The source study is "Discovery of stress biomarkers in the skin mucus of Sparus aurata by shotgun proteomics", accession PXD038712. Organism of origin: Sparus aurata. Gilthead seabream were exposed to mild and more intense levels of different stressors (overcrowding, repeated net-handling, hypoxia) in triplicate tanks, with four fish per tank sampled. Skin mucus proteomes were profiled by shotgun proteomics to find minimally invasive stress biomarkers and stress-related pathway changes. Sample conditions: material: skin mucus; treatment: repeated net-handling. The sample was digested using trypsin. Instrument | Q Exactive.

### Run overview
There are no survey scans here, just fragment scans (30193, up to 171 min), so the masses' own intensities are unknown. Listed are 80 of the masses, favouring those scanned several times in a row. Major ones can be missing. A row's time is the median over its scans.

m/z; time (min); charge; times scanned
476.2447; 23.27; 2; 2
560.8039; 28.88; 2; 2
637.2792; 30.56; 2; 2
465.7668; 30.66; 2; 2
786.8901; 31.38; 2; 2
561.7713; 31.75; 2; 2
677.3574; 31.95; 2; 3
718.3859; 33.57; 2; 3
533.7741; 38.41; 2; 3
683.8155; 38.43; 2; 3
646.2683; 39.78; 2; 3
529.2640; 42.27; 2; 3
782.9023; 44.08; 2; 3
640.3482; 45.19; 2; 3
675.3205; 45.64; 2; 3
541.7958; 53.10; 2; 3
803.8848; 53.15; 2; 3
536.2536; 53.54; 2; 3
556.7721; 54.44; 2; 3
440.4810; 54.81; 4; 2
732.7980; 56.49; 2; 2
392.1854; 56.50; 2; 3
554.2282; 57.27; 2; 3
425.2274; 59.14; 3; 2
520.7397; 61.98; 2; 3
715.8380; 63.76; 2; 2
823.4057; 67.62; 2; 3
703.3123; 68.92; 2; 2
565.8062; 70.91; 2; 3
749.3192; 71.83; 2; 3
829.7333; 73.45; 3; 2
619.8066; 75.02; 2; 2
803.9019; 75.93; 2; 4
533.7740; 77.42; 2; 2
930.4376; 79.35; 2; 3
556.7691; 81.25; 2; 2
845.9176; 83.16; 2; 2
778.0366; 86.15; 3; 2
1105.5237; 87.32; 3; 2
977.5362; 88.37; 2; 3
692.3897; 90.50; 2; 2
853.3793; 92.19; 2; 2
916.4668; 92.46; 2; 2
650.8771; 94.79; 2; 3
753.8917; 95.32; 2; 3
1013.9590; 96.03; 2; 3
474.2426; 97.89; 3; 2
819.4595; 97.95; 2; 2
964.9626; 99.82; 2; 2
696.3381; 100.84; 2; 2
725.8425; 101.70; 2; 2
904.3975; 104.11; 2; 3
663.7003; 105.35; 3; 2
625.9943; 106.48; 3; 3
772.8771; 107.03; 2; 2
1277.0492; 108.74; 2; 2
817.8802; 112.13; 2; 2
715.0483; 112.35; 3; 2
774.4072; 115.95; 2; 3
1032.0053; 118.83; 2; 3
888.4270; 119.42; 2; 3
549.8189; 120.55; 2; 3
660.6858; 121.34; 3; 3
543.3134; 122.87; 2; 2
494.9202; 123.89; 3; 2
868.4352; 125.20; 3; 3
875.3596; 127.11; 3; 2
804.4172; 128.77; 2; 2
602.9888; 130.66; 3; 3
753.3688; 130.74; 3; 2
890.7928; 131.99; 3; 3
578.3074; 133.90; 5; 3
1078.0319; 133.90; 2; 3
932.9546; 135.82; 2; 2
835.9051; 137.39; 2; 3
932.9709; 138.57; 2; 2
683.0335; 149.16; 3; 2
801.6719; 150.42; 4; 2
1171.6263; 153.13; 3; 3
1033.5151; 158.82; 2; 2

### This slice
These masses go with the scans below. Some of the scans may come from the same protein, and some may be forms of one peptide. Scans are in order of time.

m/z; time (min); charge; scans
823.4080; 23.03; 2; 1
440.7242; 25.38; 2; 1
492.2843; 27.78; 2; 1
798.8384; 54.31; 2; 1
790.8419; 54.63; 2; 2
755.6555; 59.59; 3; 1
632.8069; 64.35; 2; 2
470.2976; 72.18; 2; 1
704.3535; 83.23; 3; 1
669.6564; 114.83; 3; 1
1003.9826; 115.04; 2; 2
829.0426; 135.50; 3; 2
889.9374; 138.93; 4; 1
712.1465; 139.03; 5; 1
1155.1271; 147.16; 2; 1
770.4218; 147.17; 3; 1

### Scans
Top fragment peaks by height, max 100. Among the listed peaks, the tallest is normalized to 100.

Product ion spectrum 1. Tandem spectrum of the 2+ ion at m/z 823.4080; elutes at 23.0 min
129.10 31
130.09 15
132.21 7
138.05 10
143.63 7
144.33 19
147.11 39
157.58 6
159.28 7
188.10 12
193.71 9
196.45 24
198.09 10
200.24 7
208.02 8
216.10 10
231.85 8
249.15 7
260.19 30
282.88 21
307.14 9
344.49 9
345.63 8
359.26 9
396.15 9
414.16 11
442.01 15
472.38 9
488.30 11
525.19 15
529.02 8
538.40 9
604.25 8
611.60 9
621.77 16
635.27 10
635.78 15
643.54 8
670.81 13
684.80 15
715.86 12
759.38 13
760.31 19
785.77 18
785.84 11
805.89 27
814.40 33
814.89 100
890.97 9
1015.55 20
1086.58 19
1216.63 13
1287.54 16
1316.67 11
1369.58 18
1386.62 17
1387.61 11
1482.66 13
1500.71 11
Matched peaks: [(814.89, "parent-NH3 2+"), (147.11, "y1"), (814.40, "parent-H2O 2+"), (129.10, "y1-H2O"), (260.19, "y2"), (1015.55, "y8"), (1086.58, "y9"), (1369.58, "b12-NH3"), (1386.62, "b12"), (1287.54, "b11"), (684.80, "b12-H2O 2+"), (635.78, "b11-H2O 2+ isotope"), (130.09, "y1-NH3"), (1482.66, "b13-NH3"), (759.38, "y13 2+"), (715.86, "y12 2+"), (188.10, "a2"), (1316.67, "y11"), (488.30, "y4"), (1500.71, "y13-NH3"), (414.16, "b4-NH3"), (216.10, "b2"), (635.27, "b11-H2O 2+"), (198.09, "b2-H2O"), (359.26, "y3")]
Candidate: QSNTEANQREEVLK
Match confidence: 99%
Lower-ranked matches: none in contention
Protein: Programmed cell death 6-interacting protein (pdcd6ip, A0A671U1Q6)

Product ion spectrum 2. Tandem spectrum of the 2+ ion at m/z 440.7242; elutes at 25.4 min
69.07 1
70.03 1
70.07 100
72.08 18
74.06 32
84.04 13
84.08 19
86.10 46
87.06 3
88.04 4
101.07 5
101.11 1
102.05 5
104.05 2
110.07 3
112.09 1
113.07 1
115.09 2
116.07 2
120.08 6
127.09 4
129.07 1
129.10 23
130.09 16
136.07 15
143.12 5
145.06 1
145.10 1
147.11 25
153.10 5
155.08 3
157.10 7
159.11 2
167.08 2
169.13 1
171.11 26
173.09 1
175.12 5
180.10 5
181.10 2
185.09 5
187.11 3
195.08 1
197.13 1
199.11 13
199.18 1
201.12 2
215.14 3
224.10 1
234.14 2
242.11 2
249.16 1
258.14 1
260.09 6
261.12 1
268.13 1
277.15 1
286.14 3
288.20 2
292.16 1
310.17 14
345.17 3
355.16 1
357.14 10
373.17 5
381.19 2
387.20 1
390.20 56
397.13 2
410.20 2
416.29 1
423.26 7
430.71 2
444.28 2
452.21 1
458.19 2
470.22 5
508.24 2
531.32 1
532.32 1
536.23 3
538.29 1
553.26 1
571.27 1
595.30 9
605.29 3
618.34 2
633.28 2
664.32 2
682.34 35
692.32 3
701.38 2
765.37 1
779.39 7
Matched peaks: [(70.07, "Imm-P"), (390.20, "y7 2+"), (86.10, "Imm-L/I"), (682.34, "y6"), (74.06, "a1"), (171.11, "a2"), (147.11, "y1"), (129.10, "y1-H2O"), (84.08, "Imm-K-NH3"), (130.09, "y1-NH3"), (136.07, "Imm-Y"), (310.17, "y2"), (199.11, "b2"), (357.14, "internal-PSGD"), (595.30, "y5"), (779.39, "y7"), (423.26, "y3"), (157.10, "internal-PS-CO"), (260.09, "internal-SGD"), (470.22, "internal-PSGDL"), (373.17, "internal-SGDL"), (185.09, "internal-PS"), (88.04, "Imm-D"), (286.14, "b3"), (181.10, "b2-H2O"), (664.32, "y6-H2O"), (633.28, "internal-PSGDLY"), (458.19, "b5"), (167.08, "internal-PS-H2O"), (381.19, "y7-H2O 2+"), (242.11, "internal-PSG"), (101.11, "Imm-K"), (538.29, "y4"), (145.06, "internal-SG"), (571.27, "b6"), (553.26, "b6-H2O"), (224.10, "internal-PSG-H2O"), (277.15, "internal-LY"), (292.16, "y2-H2O"), (249.16, "internal-LY-CO"), (258.14, "a3"), (268.13, "b3-H2O")]
Candidate: TPSGDLYK
Match confidence: 99%
Lower-ranked matches: none in contention
Protein: Programmed cell death 6-interacting protein (pdcd6ip, A0A671U1Q6)

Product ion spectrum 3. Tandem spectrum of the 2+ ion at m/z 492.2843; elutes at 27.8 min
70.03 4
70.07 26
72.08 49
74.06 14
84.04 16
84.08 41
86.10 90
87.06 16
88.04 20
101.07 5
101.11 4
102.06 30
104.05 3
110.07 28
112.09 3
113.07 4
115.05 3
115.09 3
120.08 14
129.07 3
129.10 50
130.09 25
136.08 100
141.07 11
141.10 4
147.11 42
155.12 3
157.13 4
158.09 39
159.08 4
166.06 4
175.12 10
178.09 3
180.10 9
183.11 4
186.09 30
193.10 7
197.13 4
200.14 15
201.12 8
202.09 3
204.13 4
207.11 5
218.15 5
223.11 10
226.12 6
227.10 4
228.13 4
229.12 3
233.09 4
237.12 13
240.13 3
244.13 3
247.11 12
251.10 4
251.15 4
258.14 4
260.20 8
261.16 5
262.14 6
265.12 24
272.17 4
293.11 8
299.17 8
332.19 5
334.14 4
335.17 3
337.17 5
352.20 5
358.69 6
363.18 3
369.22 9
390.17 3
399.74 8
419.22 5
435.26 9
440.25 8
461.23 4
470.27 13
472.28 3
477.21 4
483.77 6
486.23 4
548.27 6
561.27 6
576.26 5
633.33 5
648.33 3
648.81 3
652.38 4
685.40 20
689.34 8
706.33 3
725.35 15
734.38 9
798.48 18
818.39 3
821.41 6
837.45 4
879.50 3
Matched peaks: [(86.10, "Imm-L/I"), (129.10, "y1-H2O"), (147.11, "y1"), (84.08, "Imm-K-NH3"), (158.09, "a2"), (186.09, "b2"), (70.07, "Imm-P"), (130.09, "y1-NH3"), (685.40, "y6"), (88.04, "Imm-D"), (798.48, "y7"), (87.06, "a1"), (435.26, "y8 2+"), (399.74, "y7 2+"), (299.17, "b3"), (483.77, "parent-NH3 2+"), (262.14, "y2"), (837.45, "b8"), (101.11, "Imm-K"), (472.28, "y4"), (112.09, "Imm-R-NH3"), (244.13, "y2-H2O")]
Candidate: NALGRPLDK
Match confidence: 99%
Lower-ranked matches: none in contention
Protein: Programmed cell death 6-interacting protein (pdcd6ip, A0A671U1Q6)

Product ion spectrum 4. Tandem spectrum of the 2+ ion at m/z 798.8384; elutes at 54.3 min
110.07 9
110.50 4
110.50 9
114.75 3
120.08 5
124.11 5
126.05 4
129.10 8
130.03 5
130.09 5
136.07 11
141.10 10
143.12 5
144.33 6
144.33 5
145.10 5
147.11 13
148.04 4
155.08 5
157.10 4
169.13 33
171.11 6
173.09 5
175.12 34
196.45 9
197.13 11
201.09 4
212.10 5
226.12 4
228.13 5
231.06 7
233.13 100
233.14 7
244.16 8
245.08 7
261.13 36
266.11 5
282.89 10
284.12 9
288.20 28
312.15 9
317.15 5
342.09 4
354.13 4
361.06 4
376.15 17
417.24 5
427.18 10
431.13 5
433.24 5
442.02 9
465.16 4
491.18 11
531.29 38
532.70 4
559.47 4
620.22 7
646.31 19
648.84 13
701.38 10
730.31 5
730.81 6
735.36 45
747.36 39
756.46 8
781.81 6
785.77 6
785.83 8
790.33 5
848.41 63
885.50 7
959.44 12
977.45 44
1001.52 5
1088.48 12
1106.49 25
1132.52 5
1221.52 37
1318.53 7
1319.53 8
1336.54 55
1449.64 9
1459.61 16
Matched peaks: [(233.13, "a2"), (848.41, "y7"), (1336.54, "y11"), (977.45, "y8"), (747.36, "y6"), (531.29, "y4"), (1221.52, "y10"), (261.13, "b2"), (175.12, "y1"), (288.20, "y2"), (1106.49, "y9"), (646.31, "y5"), (376.15, "b3"), (959.44, "y8-H2O"), (1088.48, "y9-H2O"), (197.13, "b2-CH4SO"), (491.18, "b4"), (427.18, "b4-CH4SO"), (312.15, "b3-CH4SO"), (1449.64, "y12"), (1319.53, "y11-NH3"), (231.06, "internal-DD"), (1318.53, "y11-H2O"), (620.22, "b5"), (245.08, "internal-DE"), (790.33, "parent-NH3 2+"), (417.24, "y3")]
Candidate: M[Oxidation]LDDEETTDNELR
Match confidence: 99%
Lower-ranked matches: none in contention
Protein: Programmed cell death 6-interacting protein (pdcd6ip, A0A671U1Q6)

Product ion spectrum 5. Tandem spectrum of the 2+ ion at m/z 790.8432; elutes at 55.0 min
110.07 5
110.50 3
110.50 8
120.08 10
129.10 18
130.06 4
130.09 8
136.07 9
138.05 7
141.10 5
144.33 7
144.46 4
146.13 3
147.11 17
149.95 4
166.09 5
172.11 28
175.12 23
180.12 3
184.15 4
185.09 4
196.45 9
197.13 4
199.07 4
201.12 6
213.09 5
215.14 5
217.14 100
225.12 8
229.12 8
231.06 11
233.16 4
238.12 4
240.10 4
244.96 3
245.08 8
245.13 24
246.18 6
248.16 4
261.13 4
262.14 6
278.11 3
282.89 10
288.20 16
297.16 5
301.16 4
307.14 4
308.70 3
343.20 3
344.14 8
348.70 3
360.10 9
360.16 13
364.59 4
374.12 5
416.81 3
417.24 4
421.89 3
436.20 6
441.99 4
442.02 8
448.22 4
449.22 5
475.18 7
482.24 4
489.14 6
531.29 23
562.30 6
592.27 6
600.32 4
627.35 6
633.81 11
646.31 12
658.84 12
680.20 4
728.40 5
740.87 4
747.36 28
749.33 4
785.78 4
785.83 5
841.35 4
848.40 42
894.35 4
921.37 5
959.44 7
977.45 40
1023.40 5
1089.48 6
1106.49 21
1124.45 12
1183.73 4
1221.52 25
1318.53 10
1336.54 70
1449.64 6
Relative to scan 4, this peptide measures about 15.99 Da lighter. Shared peaks include that scan's y5, y6, y7, y8, y9, y10, y11 and y12. Moved by the same mass: scan 4's b2 to 245.13, b3 to 360.16, b4 to 475.18.
Matched peaks: [(217.14, "a2"), (1336.54, "y11"), (848.40, "y7"), (977.45, "y8"), (747.36, "y6"), (1221.52, "y10"), (245.13, "b2"), (175.12, "y1"), (531.29, "y4"), (1106.49, "y9"), (288.20, "y2"), (360.16, "b3"), (646.31, "y5"), (231.06, "internal-DD"), (1318.53, "y11-H2O"), (360.10, "internal-DDE"), (229.12, "internal-LD"), (344.14, "internal-LDD"), (245.08, "internal-DE"), (959.44, "y8-H2O"), (475.18, "b4"), (1449.64, "y12"), (201.12, "internal-LD-CO"), (489.14, "internal-DDEE"), (374.12, "internal-DEE"), (417.24, "y3")]
Candidate: MLDDEETTDNELR
Match confidence: 99%
Lower-ranked matches: none in contention
Protein: Programmed cell death 6-interacting protein (pdcd6ip, A0A671U1Q6)

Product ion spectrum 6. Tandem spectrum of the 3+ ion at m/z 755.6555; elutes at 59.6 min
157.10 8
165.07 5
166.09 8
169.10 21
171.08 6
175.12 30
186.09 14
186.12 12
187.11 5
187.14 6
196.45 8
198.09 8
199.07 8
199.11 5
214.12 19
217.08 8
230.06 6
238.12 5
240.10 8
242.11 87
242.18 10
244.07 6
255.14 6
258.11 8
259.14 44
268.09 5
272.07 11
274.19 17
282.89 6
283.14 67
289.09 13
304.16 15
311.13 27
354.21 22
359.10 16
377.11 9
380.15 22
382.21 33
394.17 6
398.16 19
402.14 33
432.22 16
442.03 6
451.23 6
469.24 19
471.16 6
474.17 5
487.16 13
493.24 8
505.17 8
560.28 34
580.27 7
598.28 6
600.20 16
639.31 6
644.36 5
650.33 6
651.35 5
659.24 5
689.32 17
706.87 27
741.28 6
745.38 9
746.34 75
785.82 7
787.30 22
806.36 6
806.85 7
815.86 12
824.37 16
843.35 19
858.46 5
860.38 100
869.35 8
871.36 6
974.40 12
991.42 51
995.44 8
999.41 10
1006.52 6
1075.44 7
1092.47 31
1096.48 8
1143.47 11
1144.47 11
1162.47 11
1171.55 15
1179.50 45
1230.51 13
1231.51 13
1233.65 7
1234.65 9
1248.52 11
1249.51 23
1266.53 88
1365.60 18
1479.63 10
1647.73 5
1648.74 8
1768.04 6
Matched peaks: [(860.38, "y7"), (1266.53, "y11"), (242.11, "b2"), (746.34, "y6"), (283.14, "internal-PAN"), (991.42, "y8"), (1179.50, "y10"), (560.28, "y4"), (382.21, "internal-PANV"), (402.14, "b3"), (1092.47, "y9"), (175.12, "y1"), (1249.51, "y11-NH3"), (169.10, "internal-PA"), (469.24, "internal-PANVS"), (214.12, "a2"), (843.35, "y7-NH3"), (1365.60, "y12"), (689.32, "y5"), (600.20, "b5-H2O"), (432.22, "y3"), (824.37, "y15 2+"), (359.10, "internal-C[Carbamidomethyl]SE-H2O"), (304.16, "y2"), (186.09, "internal-AN"), (289.09, "internal-QC[Carbamidomethyl]"), (815.86, "y15-NH3 2+"), (974.40, "y8-NH3"), (1162.47, "y10-NH3"), (1248.52, "y11-H2O"), (999.41, "b9"), (1479.63, "y13"), (377.11, "internal-C[Carbamidomethyl]SE"), (1648.74, "y15 isotope"), (217.08, "internal-SE"), (240.10, "internal-EQ-H2O"), (505.17, "internal-QC[Carbamidomethyl]SE"), (258.11, "internal-EQ"), (199.07, "internal-SE-H2O"), (1075.44, "y9-NH3"), (471.16, "b4-H2O"), (187.11, "internal-VS"), (1647.73, "y15"), (474.17, "internal-C[Carbamidomethyl]SEP")]
Candidate: [Acetyl]-AQC[Carbamidomethyl]SEPANVSSTMNGEQQER
Match confidence: 99%
Lower-ranked matches: none in contention
Protein: GDP-mannose 4,6 dehydratase (GMDS, A0A671VVN5)

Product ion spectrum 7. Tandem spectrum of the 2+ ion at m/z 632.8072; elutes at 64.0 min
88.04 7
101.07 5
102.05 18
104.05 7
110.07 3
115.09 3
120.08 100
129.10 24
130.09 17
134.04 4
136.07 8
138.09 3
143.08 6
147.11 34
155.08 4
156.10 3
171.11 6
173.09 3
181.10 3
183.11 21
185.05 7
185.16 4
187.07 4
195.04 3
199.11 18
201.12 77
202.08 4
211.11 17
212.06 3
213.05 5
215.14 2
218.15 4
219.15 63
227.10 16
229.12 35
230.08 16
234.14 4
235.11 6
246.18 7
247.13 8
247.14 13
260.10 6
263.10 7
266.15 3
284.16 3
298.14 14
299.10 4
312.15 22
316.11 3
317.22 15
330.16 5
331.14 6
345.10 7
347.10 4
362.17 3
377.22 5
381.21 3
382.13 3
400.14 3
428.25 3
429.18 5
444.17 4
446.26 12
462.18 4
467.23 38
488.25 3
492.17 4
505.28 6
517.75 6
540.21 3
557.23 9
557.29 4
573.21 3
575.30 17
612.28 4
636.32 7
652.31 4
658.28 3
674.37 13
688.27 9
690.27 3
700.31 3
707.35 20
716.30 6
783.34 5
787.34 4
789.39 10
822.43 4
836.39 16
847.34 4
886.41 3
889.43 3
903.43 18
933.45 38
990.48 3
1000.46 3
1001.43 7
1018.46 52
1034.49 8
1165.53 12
Matched peaks: [(120.08, "Imm-F"), (219.15, "a2"), (1018.46, "y9"), (147.11, "y1"), (129.10, "y1-H2O"), (102.05, "Imm-E"), (903.43, "y8"), (575.30, "y5"), (130.09, "y1-NH3"), (317.22, "y3"), (247.14, "b2"), (674.37, "y6"), (446.26, "y4"), (1165.53, "y10"), (789.39, "y7"), (88.04, "Imm-D"), (345.10, "internal-DND"), (1001.43, "y9-NH3"), (444.17, "internal-DNDV"), (557.29, "y5-H2O"), (492.17, "internal-FDND"), (428.25, "y4-H2O"), (316.11, "internal-EEG"), (886.41, "y8-NH3"), (1000.46, "y9-H2O"), (362.17, "b3")]
Candidate: VFDNDVEEGLK
Match confidence: 99%
Lower-ranked matches: none in contention
Protein: Eukaryotic translation initiation factor 2 subunit 2 (EIF2S2, A0A671VTR2)

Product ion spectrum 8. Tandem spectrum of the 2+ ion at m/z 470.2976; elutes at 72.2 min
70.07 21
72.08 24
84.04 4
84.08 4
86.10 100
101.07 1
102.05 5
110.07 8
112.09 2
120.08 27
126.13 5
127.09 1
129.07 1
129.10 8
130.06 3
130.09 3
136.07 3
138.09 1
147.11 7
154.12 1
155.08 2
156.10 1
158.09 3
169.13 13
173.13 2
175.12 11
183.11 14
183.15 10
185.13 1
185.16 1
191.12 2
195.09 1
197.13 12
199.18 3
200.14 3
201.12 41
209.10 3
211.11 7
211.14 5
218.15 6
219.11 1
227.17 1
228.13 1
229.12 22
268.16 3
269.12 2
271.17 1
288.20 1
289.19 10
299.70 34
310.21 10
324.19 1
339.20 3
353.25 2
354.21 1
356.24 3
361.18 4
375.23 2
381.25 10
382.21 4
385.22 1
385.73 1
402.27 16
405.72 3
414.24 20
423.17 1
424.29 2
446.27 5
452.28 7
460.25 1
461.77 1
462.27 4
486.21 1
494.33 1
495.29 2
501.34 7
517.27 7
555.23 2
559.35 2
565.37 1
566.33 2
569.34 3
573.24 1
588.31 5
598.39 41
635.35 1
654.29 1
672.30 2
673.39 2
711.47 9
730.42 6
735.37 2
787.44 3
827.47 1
Matched peaks: [(86.10, "Imm-L/I"), (598.39, "y6"), (201.12, "a2"), (299.70, "y6 2+"), (72.08, "Imm-V"), (229.12, "b2"), (70.07, "Imm-P"), (402.27, "y4"), (169.13, "internal-PV-CO"), (197.13, "internal-PV"), (310.21, "internal-VLP"), (381.25, "internal-PVLA"), (183.15, "internal-LP-CO"), (289.19, "y3"), (711.47, "y7"), (129.10, "y1-H2O"), (147.11, "y1"), (211.11, "b2-H2O"), (501.34, "y5"), (452.28, "internal-PVLAA"), (218.15, "y2"), (211.14, "internal-LP"), (102.05, "a1"), (84.08, "Imm-K-NH3"), (84.04, "Imm-E-H2O"), (200.14, "y2-H2O"), (130.09, "y1-NH3"), (356.24, "y7 2+"), (324.19, "b3-H2O"), (185.13, "internal-LA"), (271.17, "y3-H2O")]
Candidate: EVLPVLAAK
Match confidence: 99%
Lower-ranked matches: none in contention
Protein: Programmed cell death 6-interacting protein (pdcd6ip, A0A671U1Q6)

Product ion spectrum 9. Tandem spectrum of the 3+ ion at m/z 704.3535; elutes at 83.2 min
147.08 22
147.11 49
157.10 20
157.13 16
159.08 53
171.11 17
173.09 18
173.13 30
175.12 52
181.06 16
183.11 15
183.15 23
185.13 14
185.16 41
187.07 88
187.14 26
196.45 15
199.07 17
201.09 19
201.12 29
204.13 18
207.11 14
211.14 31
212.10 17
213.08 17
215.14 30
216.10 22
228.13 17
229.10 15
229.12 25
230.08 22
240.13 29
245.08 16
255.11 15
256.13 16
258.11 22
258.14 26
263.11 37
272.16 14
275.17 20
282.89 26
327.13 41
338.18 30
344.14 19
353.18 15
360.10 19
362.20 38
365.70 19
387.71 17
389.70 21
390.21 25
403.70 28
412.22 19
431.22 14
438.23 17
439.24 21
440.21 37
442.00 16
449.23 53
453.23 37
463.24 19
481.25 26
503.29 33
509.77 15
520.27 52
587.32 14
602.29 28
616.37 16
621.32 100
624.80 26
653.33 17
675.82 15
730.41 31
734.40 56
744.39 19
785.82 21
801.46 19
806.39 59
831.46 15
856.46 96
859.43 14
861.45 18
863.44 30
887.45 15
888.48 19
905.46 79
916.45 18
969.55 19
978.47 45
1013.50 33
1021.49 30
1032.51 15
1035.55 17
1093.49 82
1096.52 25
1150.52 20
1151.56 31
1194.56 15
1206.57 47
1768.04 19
Matched peaks: [(621.32, "y6"), (1093.49, "y10"), (905.46, "b8"), (806.39, "b7"), (734.40, "y7"), (449.23, "y4"), (520.27, "y5"), (147.11, "y1"), (1206.57, "y11"), (978.47, "y9"), (362.20, "y3"), (453.23, "b8 2+"), (338.18, "b6 2+"), (863.44, "y8"), (403.70, "b7 2+"), (258.14, "y2-NH3"), (624.80, "b11 2+"), (481.25, "b4"), (275.17, "y2"), (344.14, "internal-LDD"), (463.24, "b4-H2O"), (360.10, "internal-DDE"), (173.09, "y3-NH3 2+"), (653.33, "y12 2+"), (887.45, "b8-H2O"), (509.77, "b9 2+"), (431.22, "y4-H2O")]
Candidate: KHNTPPMVLDDELTASSQK
Match confidence: 99%
Lower-ranked matches: none in contention
Protein: Im:7150988 (LOC115581205, A0A671YVP4)
Another precursor seems to contribute: GEADFSIIHYAGK, 2+, precursor 704.35. Ions: b2 187.07, y2 204.13, b3 258.11, y4 438.23, y7 801.46, y8 888.48, y9 1035.55

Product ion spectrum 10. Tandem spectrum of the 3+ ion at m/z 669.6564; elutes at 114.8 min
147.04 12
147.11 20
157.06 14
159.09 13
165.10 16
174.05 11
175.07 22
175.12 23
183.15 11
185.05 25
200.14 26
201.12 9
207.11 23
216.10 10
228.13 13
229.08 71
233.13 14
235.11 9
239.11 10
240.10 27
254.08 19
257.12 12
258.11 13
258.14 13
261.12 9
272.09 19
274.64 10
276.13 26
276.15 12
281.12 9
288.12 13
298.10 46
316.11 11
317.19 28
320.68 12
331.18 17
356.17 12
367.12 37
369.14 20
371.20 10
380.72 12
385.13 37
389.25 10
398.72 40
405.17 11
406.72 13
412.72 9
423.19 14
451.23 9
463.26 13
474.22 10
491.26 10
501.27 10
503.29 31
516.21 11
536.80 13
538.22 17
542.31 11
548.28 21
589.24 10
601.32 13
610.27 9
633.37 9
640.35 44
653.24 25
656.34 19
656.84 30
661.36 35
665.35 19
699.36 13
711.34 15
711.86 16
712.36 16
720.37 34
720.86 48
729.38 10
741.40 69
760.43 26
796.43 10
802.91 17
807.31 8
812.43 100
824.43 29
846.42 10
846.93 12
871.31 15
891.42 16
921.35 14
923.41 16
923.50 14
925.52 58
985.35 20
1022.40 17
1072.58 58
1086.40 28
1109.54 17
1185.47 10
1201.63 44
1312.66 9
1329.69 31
Matched peaks: [(812.43, "y7"), (229.08, "b2"), (741.40, "y6"), (925.52, "y8"), (1072.58, "y9"), (720.86, "y12-NH3 2+"), (298.10, "b3-H2O"), (640.35, "y5"), (1201.63, "y10"), (385.13, "b4-H2O"), (720.37, "y12-H2O 2+"), (1329.69, "y11"), (503.29, "y4"), (656.84, "y11-NH3 2+"), (240.10, "internal-QE-H2O"), (276.13, "internal-FQ"), (175.12, "y1"), (207.11, "internal-SF-CO"), (175.07, "internal-SS"), (656.34, "y11-H2O 2+"), (665.35, "y11 2+"), (802.91, "y13 2+"), (157.06, "internal-SS-H2O"), (536.80, "y9 2+"), (406.72, "y7 2+"), (258.11, "internal-QE"), (463.26, "y8 2+"), (601.32, "y10 2+"), (288.12, "a3"), (846.93, "y14 2+ isotope"), (257.12, "internal-QQ"), (320.68, "y5 2+"), (316.11, "b3"), (405.17, "internal-QEF"), (389.25, "y3"), (239.11, "internal-TH"), (729.38, "y12 2+"), (216.10, "internal-NT"), (371.20, "y6 2+"), (846.42, "y14 2+"), (235.11, "internal-SF"), (1312.66, "y11-NH3")]
Candidate: [Acetyl]-ADSSFQQEFLATHNTLR
Match confidence: 99%
Lower-ranked matches: none in contention
Protein: Im:7150988 (LOC115581205, A0A671YVP4)

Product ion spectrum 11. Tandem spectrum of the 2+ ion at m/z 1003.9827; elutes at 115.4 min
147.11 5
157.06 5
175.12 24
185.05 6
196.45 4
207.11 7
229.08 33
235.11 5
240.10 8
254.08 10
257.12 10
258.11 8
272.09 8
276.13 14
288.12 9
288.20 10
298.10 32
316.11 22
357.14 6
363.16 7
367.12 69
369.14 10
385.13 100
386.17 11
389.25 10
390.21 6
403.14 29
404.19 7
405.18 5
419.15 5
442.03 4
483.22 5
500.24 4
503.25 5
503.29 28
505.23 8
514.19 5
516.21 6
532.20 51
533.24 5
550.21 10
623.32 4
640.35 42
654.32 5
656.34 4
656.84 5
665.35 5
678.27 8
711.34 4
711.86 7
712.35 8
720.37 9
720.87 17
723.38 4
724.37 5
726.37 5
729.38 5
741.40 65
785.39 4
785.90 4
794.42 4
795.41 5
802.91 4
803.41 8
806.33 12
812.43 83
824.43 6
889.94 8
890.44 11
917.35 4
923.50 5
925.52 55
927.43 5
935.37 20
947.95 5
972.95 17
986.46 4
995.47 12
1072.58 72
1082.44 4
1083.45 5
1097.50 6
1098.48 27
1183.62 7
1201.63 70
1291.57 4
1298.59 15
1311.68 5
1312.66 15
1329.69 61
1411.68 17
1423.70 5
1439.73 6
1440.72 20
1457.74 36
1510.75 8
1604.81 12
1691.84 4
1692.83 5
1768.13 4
The same neutral mass as scan 10, at another charge. Recurring here: that scan's y7, y8, y9, y10, y11, y11 2+, y12 2+ and y13 2+.
Matched peaks: [(385.13, "b4-H2O"), (812.43, "y7"), (1072.58, "y9"), (1201.63, "y10"), (741.40, "y6"), (1329.69, "y11"), (925.52, "y8"), (532.20, "b5-H2O"), (640.35, "y5"), (1457.74, "y12"), (229.08, "b2"), (298.10, "b3-H2O"), (403.14, "b4"), (503.29, "y4"), (175.12, "y1"), (316.11, "b3"), (935.37, "b8"), (1440.72, "y12-NH3"), (720.87, "y12-NH3 2+"), (1312.66, "y11-NH3"), (276.13, "internal-FQ"), (806.33, "b7"), (1604.81, "y13"), (995.47, "parent-NH3 2+"), (890.44, "y15 2+ isotope"), (386.17, "internal-QQE"), (550.21, "b5"), (288.20, "y2"), (389.25, "y3"), (257.12, "internal-QQ"), (720.37, "y12-H2O 2+"), (288.12, "a3"), (258.11, "internal-QE"), (678.27, "b6"), (889.94, "y15 2+"), (803.41, "y13 2+ isotope"), (240.10, "internal-QE-H2O"), (1183.62, "y10-H2O"), (363.16, "internal-SFQ"), (404.19, "internal-FQQ"), (207.11, "internal-SF-CO"), (1439.73, "y12-H2O"), (729.38, "y12 2+"), (405.18, "internal-QEF"), (1692.83, "y14 isotope"), (533.24, "internal-FQQE"), (665.35, "y11 2+"), (724.37, "y6-NH3"), (795.41, "y7-NH3"), (235.11, "internal-SF"), (656.84, "y11-NH3 2+"), (1311.68, "y11-H2O"), (1083.45, "b9 isotope"), (802.91, "y13 2+"), (656.34, "y11-H2O 2+"), (1082.44, "b9"), (723.38, "y6-H2O"), (623.32, "y5-NH3"), (794.42, "y7-H2O"), (1691.84, "y14"), (917.35, "b8-H2O")]
Candidate: [Acetyl]-ADSSFQQEFLATHNTLR
Match confidence: 99%
Lower-ranked matches: none in contention
Protein: Im:7150988 (LOC115581205, A0A671YVP4)

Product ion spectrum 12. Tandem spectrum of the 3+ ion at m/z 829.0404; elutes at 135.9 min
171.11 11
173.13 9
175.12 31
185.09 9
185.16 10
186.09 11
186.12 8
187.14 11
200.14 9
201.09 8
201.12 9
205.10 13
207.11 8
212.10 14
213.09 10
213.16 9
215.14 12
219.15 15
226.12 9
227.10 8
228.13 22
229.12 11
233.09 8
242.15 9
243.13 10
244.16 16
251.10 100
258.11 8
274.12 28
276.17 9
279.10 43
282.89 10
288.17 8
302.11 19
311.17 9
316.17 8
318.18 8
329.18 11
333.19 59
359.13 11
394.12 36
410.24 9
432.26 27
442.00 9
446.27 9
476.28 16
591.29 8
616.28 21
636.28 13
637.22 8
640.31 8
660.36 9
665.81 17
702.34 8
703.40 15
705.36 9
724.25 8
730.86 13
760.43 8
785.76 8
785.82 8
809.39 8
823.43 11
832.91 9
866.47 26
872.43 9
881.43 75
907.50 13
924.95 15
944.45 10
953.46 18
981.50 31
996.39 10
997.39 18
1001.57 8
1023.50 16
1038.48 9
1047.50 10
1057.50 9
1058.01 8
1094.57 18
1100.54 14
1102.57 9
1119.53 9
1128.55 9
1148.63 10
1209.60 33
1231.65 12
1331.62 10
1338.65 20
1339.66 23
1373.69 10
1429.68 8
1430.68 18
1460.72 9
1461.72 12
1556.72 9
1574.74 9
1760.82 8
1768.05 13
Matched peaks: [(251.10, "a2"), (881.43, "y16 2+"), (333.19, "y2"), (279.10, "b2"), (394.12, "b3"), (432.26, "y3"), (953.46, "y18 2+"), (924.95, "y17 2+"), (907.50, "y7"), (730.86, "y13 2+"), (1461.72, "y13 isotope"), (329.18, "internal-TQV"), (359.13, "internal-DWG"), (944.45, "y18-H2O 2+"), (1373.69, "y12"), (1460.72, "y13"), (311.17, "internal-TQV-H2O"), (872.43, "y16-H2O 2+"), (832.91, "y15 2+"), (724.25, "b6"), (760.43, "y6"), (637.22, "b5"), (316.17, "y2-NH3")]
Candidate: DYDWGSPGFSGNTGHFTQVVWK
Match confidence: 90%
Lower-ranked matches: none in contention
Protein: Im:7150988 (LOC115581205, A0A671YVP4)

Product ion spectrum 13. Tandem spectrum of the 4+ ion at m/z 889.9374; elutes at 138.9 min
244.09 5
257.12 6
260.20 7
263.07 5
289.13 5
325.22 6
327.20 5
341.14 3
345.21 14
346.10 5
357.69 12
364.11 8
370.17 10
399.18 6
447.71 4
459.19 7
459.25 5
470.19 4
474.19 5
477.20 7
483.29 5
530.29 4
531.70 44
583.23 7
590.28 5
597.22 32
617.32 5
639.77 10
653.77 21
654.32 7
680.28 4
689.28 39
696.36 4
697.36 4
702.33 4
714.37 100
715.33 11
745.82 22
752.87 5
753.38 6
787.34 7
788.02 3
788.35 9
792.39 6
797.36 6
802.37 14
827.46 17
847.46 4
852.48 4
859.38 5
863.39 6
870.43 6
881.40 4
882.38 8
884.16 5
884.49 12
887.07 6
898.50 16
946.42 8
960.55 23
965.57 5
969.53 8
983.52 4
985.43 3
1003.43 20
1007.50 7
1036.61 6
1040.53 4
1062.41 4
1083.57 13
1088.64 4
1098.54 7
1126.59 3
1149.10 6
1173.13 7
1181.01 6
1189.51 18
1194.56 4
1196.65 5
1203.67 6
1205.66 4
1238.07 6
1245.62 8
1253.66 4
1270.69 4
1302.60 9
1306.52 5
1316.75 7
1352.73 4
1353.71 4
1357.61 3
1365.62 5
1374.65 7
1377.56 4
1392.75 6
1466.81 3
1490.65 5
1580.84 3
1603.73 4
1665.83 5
Matched peaks: [(714.37, "y7"), (531.70, "b8 2+"), (689.28, "b11 2+"), (597.22, "b9 2+"), (745.82, "b12 2+"), (653.77, "b10 2+"), (827.46, "y8"), (898.50, "y9"), (802.37, "b13 2+"), (345.21, "y3"), (1083.57, "y11"), (357.69, "y7 2+"), (370.17, "internal-PSAN"), (882.38, "b14 2+"), (969.53, "y10"), (787.34, "b6"), (863.39, "b21 3+"), (887.07, "b22 3+"), (1181.01, "b19 2+"), (257.12, "internal-NAA"), (244.09, "internal-EN"), (1365.62, "b23 2+"), (474.19, "b7 2+"), (289.13, "internal-C[Carbamidomethyl]K"), (327.20, "y3-H2O"), (1490.65, "b12"), (459.25, "y4"), (1196.65, "y12"), (1665.83, "y16"), (617.32, "y6"), (1306.52, "b10"), (1603.73, "b13"), (530.29, "y5"), (1377.56, "b11"), (470.19, "internal-PENE"), (696.36, "y7-H2O"), (1062.41, "b8"), (680.28, "b11-H2O 2+"), (341.14, "internal-PEN")]
Candidate: DRYNTHC[Carbamidomethyl]DMIALLC[Carbamidomethyl]KPENELNAAIPSANPTK
Match confidence: 90%
Lower-ranked matches: none in contention
Protein: Programmed cell death 6-interacting protein (pdcd6ip, A0A671U1Q6)
Another precursor seems to contribute: KPVSAQQLLAC[Carbamidomethyl]GVLDKPTFNQLIK, 3+, precursor 890.17. Ions: y2 260.20, b3 325.22, b5 483.29, b8 852.48, y8 960.55, b9 965.57, b10 1036.61, y9 1088.64, y10 1203.67, b12 1253.66, y11 1316.75, b13 1352.73, b15 1580.84

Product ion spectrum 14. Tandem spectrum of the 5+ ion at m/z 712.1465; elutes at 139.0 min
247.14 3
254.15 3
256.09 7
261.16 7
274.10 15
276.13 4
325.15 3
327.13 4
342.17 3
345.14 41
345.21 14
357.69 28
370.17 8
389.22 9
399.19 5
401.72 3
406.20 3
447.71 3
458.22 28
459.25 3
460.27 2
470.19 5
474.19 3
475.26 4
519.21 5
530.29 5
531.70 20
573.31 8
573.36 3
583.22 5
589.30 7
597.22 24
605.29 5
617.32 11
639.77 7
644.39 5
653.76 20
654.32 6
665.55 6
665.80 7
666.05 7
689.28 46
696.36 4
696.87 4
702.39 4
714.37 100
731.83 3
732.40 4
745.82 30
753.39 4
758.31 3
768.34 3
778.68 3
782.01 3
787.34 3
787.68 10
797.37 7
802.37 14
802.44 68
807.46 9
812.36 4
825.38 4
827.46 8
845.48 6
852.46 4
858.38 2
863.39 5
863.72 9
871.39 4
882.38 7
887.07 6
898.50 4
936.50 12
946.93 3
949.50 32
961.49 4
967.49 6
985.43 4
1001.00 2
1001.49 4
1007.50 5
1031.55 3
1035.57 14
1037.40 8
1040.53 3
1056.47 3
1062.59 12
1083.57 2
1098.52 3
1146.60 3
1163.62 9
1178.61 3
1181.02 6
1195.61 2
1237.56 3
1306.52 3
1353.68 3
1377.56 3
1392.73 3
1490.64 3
The same neutral mass as scan 13, in a different charge state and at about the same time. Shared peaks include scan 13's y4, y5, y6, y7, y7 2+, y8, y9 and y11.
Matched peaks: [(714.37, "y7"), (689.28, "b11 2+"), (745.82, "b12 2+"), (357.69, "y7 2+"), (597.22, "b9 2+"), (653.76, "b10 2+"), (531.70, "b8 2+"), (345.21, "y3"), (802.37, "b13 2+"), (617.32, "y6"), (787.68, "b19 3+"), (863.72, "b21 3+ isotope"), (370.17, "internal-PSAN"), (827.46, "y8"), (882.38, "b14 2+"), (887.07, "b22 3+"), (1181.02, "b19 2+"), (863.39, "b21 3+"), (530.29, "y5"), (470.19, "internal-PENE"), (696.36, "y7-H2O"), (898.50, "y9"), (787.34, "b6"), (1237.56, "b20 2+"), (1377.56, "b11"), (1490.64, "b12"), (474.19, "b7 2+"), (459.25, "y4"), (1306.52, "b10"), (1083.57, "y11")]
Candidate: DRYNTHC[Carbamidomethyl]DMIALLC[Carbamidomethyl]KPENELNAAIPSANPTK
Match confidence: 99%
Lower-ranked matches: none in contention
Protein: Programmed cell death 6-interacting protein (pdcd6ip, A0A671U1Q6)

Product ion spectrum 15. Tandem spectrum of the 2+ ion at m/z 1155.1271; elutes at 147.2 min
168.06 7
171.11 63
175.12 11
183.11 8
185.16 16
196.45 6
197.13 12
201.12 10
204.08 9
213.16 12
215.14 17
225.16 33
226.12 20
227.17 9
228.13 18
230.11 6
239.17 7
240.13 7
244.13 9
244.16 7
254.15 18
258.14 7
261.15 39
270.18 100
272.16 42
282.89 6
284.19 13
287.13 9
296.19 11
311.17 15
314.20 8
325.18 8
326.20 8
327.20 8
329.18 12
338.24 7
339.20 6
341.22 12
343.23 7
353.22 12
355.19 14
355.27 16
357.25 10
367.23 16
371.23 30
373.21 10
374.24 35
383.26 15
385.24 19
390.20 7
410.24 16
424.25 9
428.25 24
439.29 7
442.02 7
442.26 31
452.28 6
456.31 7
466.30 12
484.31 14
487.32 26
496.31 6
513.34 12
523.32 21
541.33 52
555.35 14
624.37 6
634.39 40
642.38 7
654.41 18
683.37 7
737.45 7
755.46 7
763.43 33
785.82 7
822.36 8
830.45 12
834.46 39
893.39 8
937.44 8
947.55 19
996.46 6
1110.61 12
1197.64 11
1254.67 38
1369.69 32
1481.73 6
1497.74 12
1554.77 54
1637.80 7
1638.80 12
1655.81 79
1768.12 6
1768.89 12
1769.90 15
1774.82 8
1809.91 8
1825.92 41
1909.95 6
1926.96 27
Matched peaks: [(270.18, "b3"), (1655.81, "y15"), (171.11, "b2"), (1554.77, "y14"), (541.33, "b6"), (272.16, "internal-ITG"), (1825.92, "y17"), (634.39, "y5"), (261.15, "y2"), (834.46, "y7"), (1254.67, "y11"), (374.24, "y3"), (763.43, "y6"), (1369.69, "y12"), (371.23, "internal-VITG"), (1926.96, "y18"), (487.32, "y4"), (523.32, "b6-H2O"), (385.24, "internal-AVIT"), (947.55, "y8"), (254.15, "internal-ITG-H2O"), (228.13, "internal-LN"), (654.41, "b7"), (215.14, "internal-IT"), (355.27, "a4"), (185.16, "internal-VI-CO"), (383.26, "b4"), (1769.90, "y16 isotope"), (484.31, "b5"), (284.19, "internal-AVI"), (197.13, "internal-IT-H2O"), (513.34, "a6"), (1768.89, "y16"), (1110.61, "y9"), (341.22, "internal-LLN"), (1638.80, "y15-NH3"), (1497.74, "y13"), (213.16, "internal-VI"), (466.30, "b5-H2O"), (329.18, "internal-GITG"), (1197.64, "y10"), (296.19, "internal-VIT-H2O"), (373.21, "internal-TGIT"), (287.13, "internal-TGQ"), (244.13, "y2-NH3"), (227.17, "internal-LL"), (314.20, "internal-VIT"), (737.45, "b8-H2O"), (755.46, "b8"), (390.20, "internal-EFL"), (1637.80, "y15-H2O"), (456.31, "a5"), (1909.95, "y18-NH3")]
Candidate: VAVITGITGQDGSYLAEFLLNK
Match confidence: 99%
Lower-ranked matches: none in contention
Protein: GDP-mannose 4,6 dehydratase (GMDS, A0A671VVN5)

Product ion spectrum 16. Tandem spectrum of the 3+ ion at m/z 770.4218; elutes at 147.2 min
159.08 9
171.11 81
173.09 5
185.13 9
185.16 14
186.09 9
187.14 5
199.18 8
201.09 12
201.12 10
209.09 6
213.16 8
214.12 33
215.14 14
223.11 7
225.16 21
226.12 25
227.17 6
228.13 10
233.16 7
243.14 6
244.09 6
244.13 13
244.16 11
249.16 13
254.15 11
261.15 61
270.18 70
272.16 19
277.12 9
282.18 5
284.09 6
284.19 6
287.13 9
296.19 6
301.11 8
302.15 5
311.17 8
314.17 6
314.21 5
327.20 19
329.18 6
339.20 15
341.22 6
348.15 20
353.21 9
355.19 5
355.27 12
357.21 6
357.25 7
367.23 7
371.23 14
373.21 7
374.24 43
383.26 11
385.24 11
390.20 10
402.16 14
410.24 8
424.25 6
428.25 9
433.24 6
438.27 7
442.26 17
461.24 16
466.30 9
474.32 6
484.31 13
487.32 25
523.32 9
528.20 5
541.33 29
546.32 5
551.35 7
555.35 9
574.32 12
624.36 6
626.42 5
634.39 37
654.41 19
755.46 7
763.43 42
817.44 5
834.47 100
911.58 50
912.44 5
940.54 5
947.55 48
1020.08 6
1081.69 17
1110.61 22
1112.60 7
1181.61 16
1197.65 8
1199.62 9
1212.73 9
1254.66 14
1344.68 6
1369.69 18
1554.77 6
Same neutral mass as scan 15, in a different charge state and at about the same time. Shared peaks include that scan's y6, y7, y8, y9, y10, y11, y12 and y14.
Matched peaks: [(834.47, "y7"), (171.11, "b2"), (270.18, "b3"), (261.15, "y2"), (947.55, "y8"), (374.24, "y3"), (763.43, "y6"), (634.39, "y5"), (541.33, "b6"), (487.32, "y4"), (1110.61, "y9"), (348.15, "internal-AEF"), (654.41, "b7"), (272.16, "internal-ITG"), (1369.69, "y12"), (1181.61, "b13-H2O"), (461.24, "internal-LAEF"), (1254.66, "y11"), (215.14, "internal-IT"), (371.23, "internal-VITG"), (185.16, "internal-VI-CO"), (402.16, "internal-TGQD"), (244.13, "y2-NH3"), (484.31, "b5"), (355.27, "a4"), (201.09, "internal-AE"), (244.16, "y4 2+"), (385.24, "internal-AVIT"), (383.26, "b4"), (254.15, "internal-ITG-H2O"), (390.20, "internal-EFL"), (228.13, "internal-LN"), (287.13, "internal-TGQ"), (466.30, "b5-H2O"), (523.32, "b6-H2O"), (277.12, "internal-EF"), (186.09, "internal-GQ"), (1199.62, "b13"), (159.08, "internal-TG"), (185.13, "internal-LA"), (1197.65, "y10"), (301.11, "internal-GQD"), (213.16, "internal-VI"), (199.18, "internal-LL-CO"), (373.21, "internal-TGIT"), (755.46, "b8"), (284.19, "internal-AVI"), (243.14, "y2-H2O"), (296.19, "internal-VIT-H2O"), (314.17, "internal-LAE"), (329.18, "internal-GITG"), (244.09, "internal-QD"), (227.17, "internal-LL"), (357.21, "y3-NH3"), (1344.68, "b14-H2O"), (1554.77, "y14"), (341.22, "internal-LLN"), (314.21, "internal-VIT"), (817.44, "y7-NH3"), (187.14, "internal-IT-CO"), (626.42, "a7"), (173.09, "internal-AE-CO"), (940.54, "b10")]
Candidate: VAVITGITGQDGSYLAEFLLNK
Match confidence: 90%
Lower-ranked matches: none in contention
Protein: GDP-mannose 4,6 dehydratase (GMDS, A0A671VVN5)

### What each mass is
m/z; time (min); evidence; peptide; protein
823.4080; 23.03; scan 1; QSNTEANQREEVLK; pdcd6ip
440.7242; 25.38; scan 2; TPSGDLYK; pdcd6ip
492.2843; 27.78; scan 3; NALGRPLDK; pdcd6ip
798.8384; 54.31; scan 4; M[Oxidation]LDDEETTDNELR; pdcd6ip
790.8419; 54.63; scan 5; MLDDEETTDNELR; pdcd6ip
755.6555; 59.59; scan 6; [Acetyl]-AQC[Carbamidomethyl]SEPANVSSTMNGEQQER; GMDS
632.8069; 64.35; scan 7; VFDNDVEEGLK; EIF2S2
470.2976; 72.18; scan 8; EVLPVLAAK; pdcd6ip
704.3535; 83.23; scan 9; KHNTPPMVLDDELTASSQK; Im:7150988 (A0A671YVP4)
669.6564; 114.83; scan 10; [Acetyl]-ADSSFQQEFLATHNTLR; Im:7150988 (A0A671YVP4)
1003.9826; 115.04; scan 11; [Acetyl]-ADSSFQQEFLATHNTLR; Im:7150988 (A0A671YVP4)
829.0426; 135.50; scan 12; DYDWGSPGFSGNTGHFTQVVWK; Im:7150988 (A0A671YVP4)
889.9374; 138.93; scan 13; DRYNTHC[Carbamidomethyl]DMIALLC[Carbamidomethyl]KPENELNAAIPSANPTK; pdcd6ip
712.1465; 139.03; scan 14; DRYNTHC[Carbamidomethyl]DMIALLC[Carbamidomethyl]KPENELNAAIPSANPTK; pdcd6ip
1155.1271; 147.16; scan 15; VAVITGITGQDGSYLAEFLLNK; GMDS
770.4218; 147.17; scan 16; VAVITGITGQDGSYLAEFLLNK; GMDS

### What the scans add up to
- Scans 1, 2, 3, 4, 5, 8, 13 and 14: 6 peptides of Programmed cell death 6-interacting protein (pdcd6ip, A0A671U1Q6). These scans cover residues 51-59, 239-247, 456-468, 478-485, 510-540 and 640-653 of its 935 residues.
- Scans 6, 15 and 16: 2 peptides of GDP-mannose 4,6 dehydratase (GMDS, A0A671VVN5). These scans cover residues 2-21 and 23-44 of its 370 residues.
- Scans 9, 10, 11 and 12: 3 peptides of Im:7150988 (LOC115581205, A0A671YVP4). These scans cover residues 2-18, 20-38 and 86-107 of its 149 residues.